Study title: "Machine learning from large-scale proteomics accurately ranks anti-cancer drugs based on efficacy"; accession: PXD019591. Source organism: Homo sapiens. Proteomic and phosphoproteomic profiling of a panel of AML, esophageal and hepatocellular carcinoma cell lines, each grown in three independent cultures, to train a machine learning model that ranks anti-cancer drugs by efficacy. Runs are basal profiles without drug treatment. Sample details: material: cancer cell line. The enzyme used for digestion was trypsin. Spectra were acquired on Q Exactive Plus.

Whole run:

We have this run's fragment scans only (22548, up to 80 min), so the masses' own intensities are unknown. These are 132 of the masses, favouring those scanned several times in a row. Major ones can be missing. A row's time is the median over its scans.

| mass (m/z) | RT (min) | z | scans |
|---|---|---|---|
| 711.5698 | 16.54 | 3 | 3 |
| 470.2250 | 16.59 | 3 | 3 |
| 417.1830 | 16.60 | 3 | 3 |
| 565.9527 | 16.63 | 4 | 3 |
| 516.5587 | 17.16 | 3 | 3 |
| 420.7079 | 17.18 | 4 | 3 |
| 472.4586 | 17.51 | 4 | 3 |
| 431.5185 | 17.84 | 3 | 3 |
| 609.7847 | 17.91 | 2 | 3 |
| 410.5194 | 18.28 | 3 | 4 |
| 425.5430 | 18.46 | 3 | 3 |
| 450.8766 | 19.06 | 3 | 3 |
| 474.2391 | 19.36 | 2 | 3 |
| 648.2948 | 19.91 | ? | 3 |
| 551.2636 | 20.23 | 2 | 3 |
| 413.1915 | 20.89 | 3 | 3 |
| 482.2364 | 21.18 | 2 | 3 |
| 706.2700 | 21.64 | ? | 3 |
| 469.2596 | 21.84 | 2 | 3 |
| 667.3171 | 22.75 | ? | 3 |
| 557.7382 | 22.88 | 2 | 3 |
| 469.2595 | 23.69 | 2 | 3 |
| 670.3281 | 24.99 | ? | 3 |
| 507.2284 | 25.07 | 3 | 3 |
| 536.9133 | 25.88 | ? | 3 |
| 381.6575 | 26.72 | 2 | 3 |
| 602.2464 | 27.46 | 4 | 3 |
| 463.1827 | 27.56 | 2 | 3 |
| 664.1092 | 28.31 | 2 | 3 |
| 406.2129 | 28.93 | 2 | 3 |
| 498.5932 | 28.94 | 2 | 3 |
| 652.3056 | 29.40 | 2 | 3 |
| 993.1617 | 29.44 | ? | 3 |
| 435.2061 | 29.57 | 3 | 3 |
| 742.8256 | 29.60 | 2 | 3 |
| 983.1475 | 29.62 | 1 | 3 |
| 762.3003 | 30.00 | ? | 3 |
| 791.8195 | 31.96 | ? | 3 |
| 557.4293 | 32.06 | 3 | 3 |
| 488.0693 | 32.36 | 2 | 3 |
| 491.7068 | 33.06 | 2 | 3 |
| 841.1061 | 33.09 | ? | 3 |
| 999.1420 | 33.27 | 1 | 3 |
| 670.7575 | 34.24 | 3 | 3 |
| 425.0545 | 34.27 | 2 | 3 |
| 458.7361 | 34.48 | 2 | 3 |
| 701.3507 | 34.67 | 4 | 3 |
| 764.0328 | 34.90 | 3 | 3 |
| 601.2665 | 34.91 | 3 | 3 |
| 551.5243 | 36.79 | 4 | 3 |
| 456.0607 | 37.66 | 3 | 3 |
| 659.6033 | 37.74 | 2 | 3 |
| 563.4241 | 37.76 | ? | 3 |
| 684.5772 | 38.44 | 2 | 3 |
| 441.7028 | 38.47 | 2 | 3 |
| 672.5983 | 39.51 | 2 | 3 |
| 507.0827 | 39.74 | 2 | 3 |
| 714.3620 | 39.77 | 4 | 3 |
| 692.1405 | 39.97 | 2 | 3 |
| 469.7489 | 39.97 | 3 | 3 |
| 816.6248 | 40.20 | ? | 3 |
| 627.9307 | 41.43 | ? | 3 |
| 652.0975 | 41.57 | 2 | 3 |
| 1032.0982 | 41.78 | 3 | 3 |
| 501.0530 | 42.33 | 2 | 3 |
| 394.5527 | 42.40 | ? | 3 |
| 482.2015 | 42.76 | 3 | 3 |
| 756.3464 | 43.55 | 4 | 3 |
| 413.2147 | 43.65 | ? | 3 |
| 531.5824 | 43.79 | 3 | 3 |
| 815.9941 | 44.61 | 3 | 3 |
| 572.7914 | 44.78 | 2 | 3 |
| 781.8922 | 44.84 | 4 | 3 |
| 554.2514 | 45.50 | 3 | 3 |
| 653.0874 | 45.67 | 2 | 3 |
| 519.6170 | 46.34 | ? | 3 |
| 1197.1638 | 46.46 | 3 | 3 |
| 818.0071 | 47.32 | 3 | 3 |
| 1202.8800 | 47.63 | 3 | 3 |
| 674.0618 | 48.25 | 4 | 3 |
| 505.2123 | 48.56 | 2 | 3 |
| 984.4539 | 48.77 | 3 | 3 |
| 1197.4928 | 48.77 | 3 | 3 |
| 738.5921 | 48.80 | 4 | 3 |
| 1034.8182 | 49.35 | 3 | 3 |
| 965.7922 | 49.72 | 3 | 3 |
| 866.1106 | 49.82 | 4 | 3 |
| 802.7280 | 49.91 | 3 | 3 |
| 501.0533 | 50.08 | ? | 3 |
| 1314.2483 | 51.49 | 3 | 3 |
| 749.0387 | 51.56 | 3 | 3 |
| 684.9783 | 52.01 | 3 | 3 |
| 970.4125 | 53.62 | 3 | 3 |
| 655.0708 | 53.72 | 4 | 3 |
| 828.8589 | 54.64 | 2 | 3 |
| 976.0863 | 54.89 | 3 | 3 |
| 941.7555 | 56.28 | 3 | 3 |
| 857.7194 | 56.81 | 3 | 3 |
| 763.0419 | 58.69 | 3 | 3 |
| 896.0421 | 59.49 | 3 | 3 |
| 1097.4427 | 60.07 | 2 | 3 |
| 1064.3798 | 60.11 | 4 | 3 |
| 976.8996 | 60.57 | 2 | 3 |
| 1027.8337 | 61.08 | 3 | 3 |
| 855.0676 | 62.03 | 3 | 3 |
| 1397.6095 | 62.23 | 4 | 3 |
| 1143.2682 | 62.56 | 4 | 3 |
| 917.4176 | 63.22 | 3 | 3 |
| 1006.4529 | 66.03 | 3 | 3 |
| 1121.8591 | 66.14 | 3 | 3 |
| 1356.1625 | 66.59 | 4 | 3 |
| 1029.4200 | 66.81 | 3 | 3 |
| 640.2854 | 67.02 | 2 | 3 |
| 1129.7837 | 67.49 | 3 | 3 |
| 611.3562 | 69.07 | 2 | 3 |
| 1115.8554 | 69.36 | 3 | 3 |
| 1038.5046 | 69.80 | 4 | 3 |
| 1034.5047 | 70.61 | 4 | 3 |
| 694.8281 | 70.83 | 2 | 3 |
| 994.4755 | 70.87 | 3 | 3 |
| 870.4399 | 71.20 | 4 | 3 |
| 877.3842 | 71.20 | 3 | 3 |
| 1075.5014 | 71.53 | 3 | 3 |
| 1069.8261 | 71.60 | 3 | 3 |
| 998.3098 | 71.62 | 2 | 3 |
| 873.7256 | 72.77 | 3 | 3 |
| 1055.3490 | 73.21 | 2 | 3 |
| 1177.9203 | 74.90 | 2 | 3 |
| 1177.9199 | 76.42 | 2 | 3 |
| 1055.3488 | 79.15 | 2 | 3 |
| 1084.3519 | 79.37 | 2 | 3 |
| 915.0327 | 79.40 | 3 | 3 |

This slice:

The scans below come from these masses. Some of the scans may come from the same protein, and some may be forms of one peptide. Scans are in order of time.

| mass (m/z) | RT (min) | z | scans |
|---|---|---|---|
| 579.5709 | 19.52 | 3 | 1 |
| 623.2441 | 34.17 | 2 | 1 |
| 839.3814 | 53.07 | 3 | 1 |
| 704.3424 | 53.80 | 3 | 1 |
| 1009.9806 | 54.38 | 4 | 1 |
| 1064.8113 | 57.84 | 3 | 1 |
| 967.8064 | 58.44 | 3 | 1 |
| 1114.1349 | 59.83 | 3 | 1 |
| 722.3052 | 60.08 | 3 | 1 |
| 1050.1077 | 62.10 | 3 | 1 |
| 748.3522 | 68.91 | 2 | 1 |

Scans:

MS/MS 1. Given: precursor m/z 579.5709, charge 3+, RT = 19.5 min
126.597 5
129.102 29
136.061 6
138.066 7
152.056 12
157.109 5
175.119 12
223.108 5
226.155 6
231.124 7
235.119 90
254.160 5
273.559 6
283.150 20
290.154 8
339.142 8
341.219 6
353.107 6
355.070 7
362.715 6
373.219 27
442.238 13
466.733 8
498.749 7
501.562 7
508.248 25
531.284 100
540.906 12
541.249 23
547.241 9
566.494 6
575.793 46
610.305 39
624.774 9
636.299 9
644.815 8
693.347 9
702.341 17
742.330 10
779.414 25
Peaks accounted for:
175.12 → y1
373.22 → y3
339.14 → y5++
235.12 → b2
157.11 → y1-H2O
442.24 → y4-H3PO4
290.15 → y5-H3PO4++
575.79 → y10-H3PO4++
Rank 1: HPSS[+79.9663]PC[+57.0215]SVKHS[+79.9663]PTR
Estimated probability: 0.80
Alternatives: HPS[+79.9663]SPC[+57.0215]SVKHS[+79.9663]PTR, probability 0.10
The fragments leave the site open.
From: Isoform 2 of Bromodomain-containing protein 1 (BRD1, O95696-2) (or a close relative)

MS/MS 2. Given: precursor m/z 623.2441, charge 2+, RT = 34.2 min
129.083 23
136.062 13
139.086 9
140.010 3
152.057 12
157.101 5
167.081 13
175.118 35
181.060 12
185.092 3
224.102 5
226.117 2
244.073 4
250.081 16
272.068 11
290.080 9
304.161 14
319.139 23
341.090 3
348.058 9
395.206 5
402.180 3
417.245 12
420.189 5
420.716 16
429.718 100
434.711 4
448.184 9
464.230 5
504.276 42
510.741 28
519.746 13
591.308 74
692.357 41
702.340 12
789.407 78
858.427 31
Peaks accounted for:
175.12 → y1
304.16 → y2
417.25 → y3
504.28 → y4
591.31 → y5
692.36 → y6
789.41 → y7
395.21 → y7++
290.08 → b2
858.43 → y8-H3PO4
429.72 → y8-H3PO4++
272.07 → b2-H2O
Rank 1: EC[+57.0215]S[+79.9663]PTSSLER
Estimated probability: 0.99
From: PHD and RING finger domain-containing protein 1 (PHRF1, Q9P1Y6)

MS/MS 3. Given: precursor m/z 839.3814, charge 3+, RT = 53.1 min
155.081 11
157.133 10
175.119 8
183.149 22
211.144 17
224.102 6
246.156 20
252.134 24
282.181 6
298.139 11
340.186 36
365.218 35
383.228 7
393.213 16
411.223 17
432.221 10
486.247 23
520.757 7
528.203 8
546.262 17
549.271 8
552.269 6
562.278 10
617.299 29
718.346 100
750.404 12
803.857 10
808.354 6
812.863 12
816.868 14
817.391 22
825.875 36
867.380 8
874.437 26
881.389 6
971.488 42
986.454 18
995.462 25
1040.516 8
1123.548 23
Peaks accounted for:
175.12 → y1
246.16 → y2
432.22 → y4
546.26 → y5
617.30 → y6
718.35 → y7
874.44 → y9
971.49 → y10
486.25 → y10++
298.14 → b3
411.22 → b4
750.40 → b7
1040.52 → y11-H3PO4
520.76 → y11-H3PO4++
393.21 → b4-H2O
383.23 → a4
155.08 → int(PG)
183.15 → int(LP-CO)
211.14 → int(LP)
282.18 → int(PAL)
340.19 → int(PLE)
528.20 → int(PDSGGN)
552.27 → int(PLEPD)
Rank 1: EPALPLEPDSGGNTS[+79.9663]PGVTANGEAR
Estimated probability: 0.95
From: Rho guanine nucleotide exchange factor 2 (ARHGEF2, Q92974)

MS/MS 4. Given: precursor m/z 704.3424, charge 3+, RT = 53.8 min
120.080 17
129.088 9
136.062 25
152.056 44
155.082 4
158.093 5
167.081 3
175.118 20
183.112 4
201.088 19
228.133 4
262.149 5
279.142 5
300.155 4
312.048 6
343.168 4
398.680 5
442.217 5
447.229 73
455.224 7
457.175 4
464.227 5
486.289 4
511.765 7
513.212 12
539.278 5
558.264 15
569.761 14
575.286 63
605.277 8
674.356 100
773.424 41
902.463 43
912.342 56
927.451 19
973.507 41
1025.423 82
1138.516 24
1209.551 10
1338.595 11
Peaks accounted for:
175.12 → y1
262.15 → y2
447.23 → y4
575.29 → y5
674.36 → y6
773.42 → y7
902.46 → y8
973.51 → y9
912.34 → b7
1025.42 → b8
513.21 → b8++
1138.52 → b9
569.76 → b9++
1209.55 → b10
605.28 → b10++
1338.60 → b11
158.09 → y1-NH3
558.26 → y5-NH3
279.14 → y5-H2O++
343.17 → b6-H3PO4++
464.23 → b8-H3PO4++
201.09 → int(AE)
228.13 → int(VQ)
300.16 → int(AEV)
Rank 1: TRTS[+79.9663]QEELLAEVVQGQSR
Estimated probability: 0.55
Alternatives: TRT[+79.9663]SQEELLAEVVQGQSR, probability 0.25; T[+79.9663]RTSQEELLAEVVQGQSR, probability 0.20
The fragments leave the site open.
From: Zinc finger CCCH domain-containing protein 14 (ZC3H14, Q6PJT7)

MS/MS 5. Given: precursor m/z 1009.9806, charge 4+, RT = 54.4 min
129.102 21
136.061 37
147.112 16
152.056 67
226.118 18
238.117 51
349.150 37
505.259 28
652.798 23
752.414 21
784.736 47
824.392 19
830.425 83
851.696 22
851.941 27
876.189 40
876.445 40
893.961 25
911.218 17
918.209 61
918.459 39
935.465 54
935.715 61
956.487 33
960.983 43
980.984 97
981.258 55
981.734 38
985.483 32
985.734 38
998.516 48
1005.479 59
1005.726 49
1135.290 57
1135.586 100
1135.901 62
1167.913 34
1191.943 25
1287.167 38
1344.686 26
Peaks accounted for:
147.11 → y1
505.26 → y5
830.43 → y8
652.80 → y12++
784.74 → y22+++
1135.59 → y32+++
1167.91 → y33+++
918.21 → y35++++
935.47 → b27+++
129.10 → y1-H2O
998.52 → y10-H3PO4
893.96 → y18-H3PO4++
985.48 → p-H3PO4++++
1005.48 → p-H2O++++
1005.73 → p-NH3++++
918.46 → y35++++ 13C
985.73 → p-H3PO4++++ 13C
Rank 1: EAS[+79.9663]PAPLAQGEPGREDLPTRLPALGEAHVS[+79.9663]PEVATADK
Estimated probability: 0.80
Alternatives: EASPAPLAQGEPGREDLPT[+79.9663]RLPALGEAHVS[+79.9663]PEVATADK, probability 0.10
The fragments leave the site open.
From: PHD and RING finger domain-containing protein 1 (PHRF1, Q9P1Y6)

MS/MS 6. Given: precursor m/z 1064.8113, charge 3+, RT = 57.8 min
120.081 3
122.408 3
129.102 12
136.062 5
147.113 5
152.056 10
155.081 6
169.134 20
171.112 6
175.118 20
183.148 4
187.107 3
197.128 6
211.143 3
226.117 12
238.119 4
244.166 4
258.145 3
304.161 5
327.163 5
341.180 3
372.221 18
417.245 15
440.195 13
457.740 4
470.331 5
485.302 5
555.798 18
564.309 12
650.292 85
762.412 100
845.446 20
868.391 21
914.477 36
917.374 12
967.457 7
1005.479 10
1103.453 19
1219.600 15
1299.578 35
Peaks accounted for:
175.12 → y1
304.16 → y2
417.25 → y3
564.31 → y4
762.41 → y6
1103.45 → y8
1299.58 → y10
650.29 → y10++
187.11 → b2
845.45 → y7-H3PO4
1005.48 → y8-H3PO4
226.12 → b3-H2O
327.16 → b4-H2O
155.08 → int(GP)
169.13 → int(PV-CO)
197.13 → int(PV)
258.15 → int(EK)
120.08 → F immonium
Rank 1: VSGTLDT[+79.9663]PEKTVDSQGPTPVC[+57.0215]T[+79.9663]PTFLER
Estimated probability: 0.45
Alternatives: VSGTLDTPEKTVDS[+79.9663]QGPTPVC[+57.0215]T[+79.9663]PTFLER, probability 0.15; VSGTLDTPEKTVDSQGPT[+79.9663]PVC[+57.0215]T[+79.9663]PTFLER, probability 0.10; VSGT[+79.9663]LDTPEKTVDSQGPTPVC[+57.0215]T[+79.9663]PTFLER, probability 0.05
The fragments leave the site open.
From: MKI67 FHA domain-interacting nucleolar phosphoprotein (NIFK, Q9BYG3), if the peptide is right

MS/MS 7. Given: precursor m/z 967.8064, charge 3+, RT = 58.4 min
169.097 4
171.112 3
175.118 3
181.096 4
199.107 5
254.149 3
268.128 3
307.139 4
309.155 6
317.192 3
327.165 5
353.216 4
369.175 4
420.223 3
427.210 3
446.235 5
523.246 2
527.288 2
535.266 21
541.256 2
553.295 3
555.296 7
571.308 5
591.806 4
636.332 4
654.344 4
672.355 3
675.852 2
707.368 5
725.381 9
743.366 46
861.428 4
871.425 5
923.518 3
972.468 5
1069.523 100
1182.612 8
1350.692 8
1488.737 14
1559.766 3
Peaks accounted for:
175.12 → y1
317.19 → y3
446.24 → y4
743.37 → y7
871.43 → y8
972.47 → y9
1069.52 → y10
535.27 → y10++
1182.61 → y11
591.81 → y11++
1350.69 → y13
675.85 → y13++
672.36 → b7
427.21 → y8-H2O++
541.26 → b6-H2O
654.34 → b7-H2O
725.38 → b8-H2O
169.10 → int(AP)
171.11 → int(PT-CO)
181.10 → int(PT-H2O)
199.11 → int(PT)
254.15 → int(PGV)
309.16 → int(PTQ-H2O)
327.17 → int(PTQ)
353.22 → int(PGVV)
555.30 → int(PGVVMA)
571.31 → int(PTSTIA)
Rank 1: TAPTSTIAPGVVMASS[+79.9663]PALPTQPAEEAAR
Estimated probability: 0.70
Alternatives: TAPTSTIAPGVVMAS[+79.9663]SPALPTQPAEEAAR, probability 0.20
The fragments leave the site open.
From: Isoform 2 of Cyclic AMP-responsive element-binding protein 1 (CREB1, P16220-1) (or a close relative)

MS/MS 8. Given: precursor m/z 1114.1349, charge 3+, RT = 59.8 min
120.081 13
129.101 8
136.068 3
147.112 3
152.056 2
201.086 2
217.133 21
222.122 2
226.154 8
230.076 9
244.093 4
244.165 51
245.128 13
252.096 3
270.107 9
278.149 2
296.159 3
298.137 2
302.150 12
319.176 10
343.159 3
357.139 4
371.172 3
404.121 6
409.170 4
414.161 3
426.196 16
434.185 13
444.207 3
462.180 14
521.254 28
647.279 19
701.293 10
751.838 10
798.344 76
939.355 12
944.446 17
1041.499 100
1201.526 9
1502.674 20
Peaks accounted for:
147.11 → y1
244.17 → y2
647.28 → y5
944.45 → y8
1041.50 → y9
521.25 → y9++
1201.53 → y10
1502.67 → y13
751.84 → y13++
201.09 → b2
939.36 → b9
129.10 → y1-H2O
226.15 → y2-H2O
270.11 → b3-H2O
357.14 → b4-H2O
414.16 → b5-H2O
217.13 → int(FP-CO)
244.09 → int(EN)
245.13 → int(FP)
278.15 → int(PPT-H2O)
296.16 → int(PPT)
302.15 → int(PFG)
404.12 → int(C[+57.0215]QD)
462.18 → int(PFGC[+57.0215])
701.29 → int(PTVC[+57.0215]QD)
120.08 → F immonium
Rank 1: [+42.0106]-ASSSGSS[+79.9663]PRPAPDENEFPFGC[+57.0215]PPTVC[+57.0215]QDPK
Estimated probability: 0.55
Alternatives: [+42.0106]-ASS[+79.9663]SGSSPRPAPDENEFPFGC[+57.0215]PPTVC[+57.0215]QDPK, probability 0.15; [+42.0106]-ASSSGS[+79.9663]SPRPAPDENEFPFGC[+57.0215]PPTVC[+57.0215]QDPK, probability 0.10; [+42.0106]-ASSS[+79.9663]GSSPRPAPDENEFPFGC[+57.0215]PPTVC[+57.0215]QDPK, probability 0.05
The fragments leave the site open.
From: TNF receptor-associated factor 1 (TRAF1, Q13077)

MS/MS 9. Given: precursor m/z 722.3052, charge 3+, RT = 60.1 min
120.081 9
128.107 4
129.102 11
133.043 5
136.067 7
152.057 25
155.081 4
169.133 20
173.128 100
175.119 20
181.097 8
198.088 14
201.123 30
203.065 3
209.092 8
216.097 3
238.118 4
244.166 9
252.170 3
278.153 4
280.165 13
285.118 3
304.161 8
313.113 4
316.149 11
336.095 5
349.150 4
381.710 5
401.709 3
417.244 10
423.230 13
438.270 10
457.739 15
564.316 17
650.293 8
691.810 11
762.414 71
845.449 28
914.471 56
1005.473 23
Peaks accounted for:
175.12 → y1
304.16 → y2
417.24 → y3
564.32 → y4
762.41 → y6
381.71 → y6++
650.29 → y10++
201.12 → b2
316.15 → b3
845.45 → y7-H3PO4
423.23 → y7-H3PO4++
1005.47 → y8-H3PO4
691.81 → y11-H3PO4++
173.13 → a2
155.08 → int(GP)
198.09 → int(SQ-H2O)
203.07 → int(DS)
216.10 → int(SQ)
336.10 → int(GPT[+79.9663])
120.08 → F immonium
133.04 → C(cam) immonium
Rank 1: TVDSQGPT[+79.9663]PVC[+57.0215]T[+79.9663]PTFLER
Estimated probability: 0.95
Alternatives: TVDS[+79.9663]QGPTPVC[+57.0215]T[+79.9663]PTFLER, probability 0.05
The fragments leave the site open.
From: MKI67 FHA domain-interacting nucleolar phosphoprotein (NIFK, Q9BYG3)

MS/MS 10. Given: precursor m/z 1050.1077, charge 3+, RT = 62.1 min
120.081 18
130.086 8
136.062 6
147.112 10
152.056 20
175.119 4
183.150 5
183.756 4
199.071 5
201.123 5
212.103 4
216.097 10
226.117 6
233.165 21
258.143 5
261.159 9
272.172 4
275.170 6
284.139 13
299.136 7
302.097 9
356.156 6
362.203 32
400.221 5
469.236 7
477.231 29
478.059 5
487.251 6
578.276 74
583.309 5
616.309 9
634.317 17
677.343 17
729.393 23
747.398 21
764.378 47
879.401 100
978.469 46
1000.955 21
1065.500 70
Peaks accounted for:
147.11 → y1
275.17 → y2
362.20 → y3
477.23 → y4
578.28 → y5
677.34 → y6
764.38 → y7
879.40 → y8
978.47 → y9
1065.50 → y10
261.16 → b2
634.32 → b6
747.40 → b7
130.09 → y1-NH3
258.14 → y2-NH3
616.31 → b6-H2O
729.39 → b7-H2O
233.17 → a2
201.12 → int(IS)
216.10 → int(SQ)
120.08 → F immonium
Rank 1: LFSGTQISTIAES[+79.9663]EDS[+79.9663]QESVDSVTDSQK
Estimated probability: 0.30
Alternatives: LFSGTQIST[+79.9663]IAESEDS[+79.9663]QESVDSVTDSQK, probability 0.20; LFSGTQIS[+79.9663]TIAESEDS[+79.9663]QESVDSVTDSQK, probability 0.15; LFSGTQIST[+79.9663]IAES[+79.9663]EDSQESVDSVTDSQK, probability 0.10
The fragments leave the site open.
From: Isoform 2 of Cyclic AMP-responsive element-binding protein 1 (CREB1, P16220-1) (or a close relative), if the peptide is right

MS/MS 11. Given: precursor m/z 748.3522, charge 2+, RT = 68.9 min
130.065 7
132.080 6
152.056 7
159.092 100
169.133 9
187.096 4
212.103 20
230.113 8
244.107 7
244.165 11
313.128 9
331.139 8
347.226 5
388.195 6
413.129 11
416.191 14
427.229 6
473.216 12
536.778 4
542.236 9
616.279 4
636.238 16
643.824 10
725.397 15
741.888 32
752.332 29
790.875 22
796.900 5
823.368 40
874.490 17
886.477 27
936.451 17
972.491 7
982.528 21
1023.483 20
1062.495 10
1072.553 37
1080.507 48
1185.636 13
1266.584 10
Peaks accounted for:
416.19 → y3
473.22 → y4
823.37 → b7
936.45 → b8
1023.48 → b9
1080.51 → b10
542.24 → y5-H2O
725.40 → b7-H3PO4
982.53 → b10-H3PO4
1062.50 → b10-H2O
Rank 1: TADS[+79.9663]LRVLSGHLM[+15.9949]
Estimated probability: 0.35
Alternatives: T[+79.9663]ADSLRVLSGHLM[+15.9949], probability 0.10
The fragments leave the site open.
From: Zinc finger CCCH domain-containing protein 14 (ZC3H14, Q6PJT7), if the peptide is right

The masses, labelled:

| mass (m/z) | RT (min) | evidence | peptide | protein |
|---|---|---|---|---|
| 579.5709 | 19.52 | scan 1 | HPSS[+79.9663]PC[+57.0215]SVKHS[+79.9663]PTR (site uncertain) | BRD1 (or a close relative) |
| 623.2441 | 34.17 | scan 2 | EC[+57.0215]S[+79.9663]PTSSLER | PHRF1 |
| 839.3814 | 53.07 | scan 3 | EPALPLEPDSGGNTS[+79.9663]PGVTANGEAR | ARHGEF2 |
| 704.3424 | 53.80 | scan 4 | TRTS[+79.9663]QEELLAEVVQGQSR (site uncertain) | ZC3H14 |
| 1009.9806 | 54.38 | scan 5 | EAS[+79.9663]PAPLAQGEPGREDLPTRLPALGEAHVS[+79.9663]PEVATADK (site uncertain) | PHRF1 |
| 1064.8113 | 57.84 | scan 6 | VSGTLDT[+79.9663]PEKTVDSQGPTPVC[+57.0215]T[+79.9663]PTFLER (only a guess) | NIFK, if the peptide is right |
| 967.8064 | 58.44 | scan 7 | TAPTSTIAPGVVMASS[+79.9663]PALPTQPAEEAAR (site uncertain) | CREB1 (or a close relative) |
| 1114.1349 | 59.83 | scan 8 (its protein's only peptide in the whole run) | [+42.0106]-ASSSGSS[+79.9663]PRPAPDENEFPFGC[+57.0215]PPTVC[+57.0215]QDPK (site uncertain) | TRAF1 (rests on one peptide) |
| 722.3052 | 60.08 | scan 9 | TVDSQGPT[+79.9663]PVC[+57.0215]T[+79.9663]PTFLER (site uncertain) | NIFK |
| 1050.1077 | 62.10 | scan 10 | LFSGTQISTIAES[+79.9663]EDS[+79.9663]QESVDSVTDSQK (only a guess) | CREB1 (or a close relative), if the peptide is right |
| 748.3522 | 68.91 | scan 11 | TADS[+79.9663]LRVLSGHLM[+15.9949] (only a guess) | ZC3H14, if the peptide is right |

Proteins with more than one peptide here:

- Scans 2 and 5: 2 peptides of PHD and RING finger domain-containing protein 1 (PHRF1, Q9P1Y6). These scans cover residues 1122-1131 and 1200-1237 of its 1649 residues.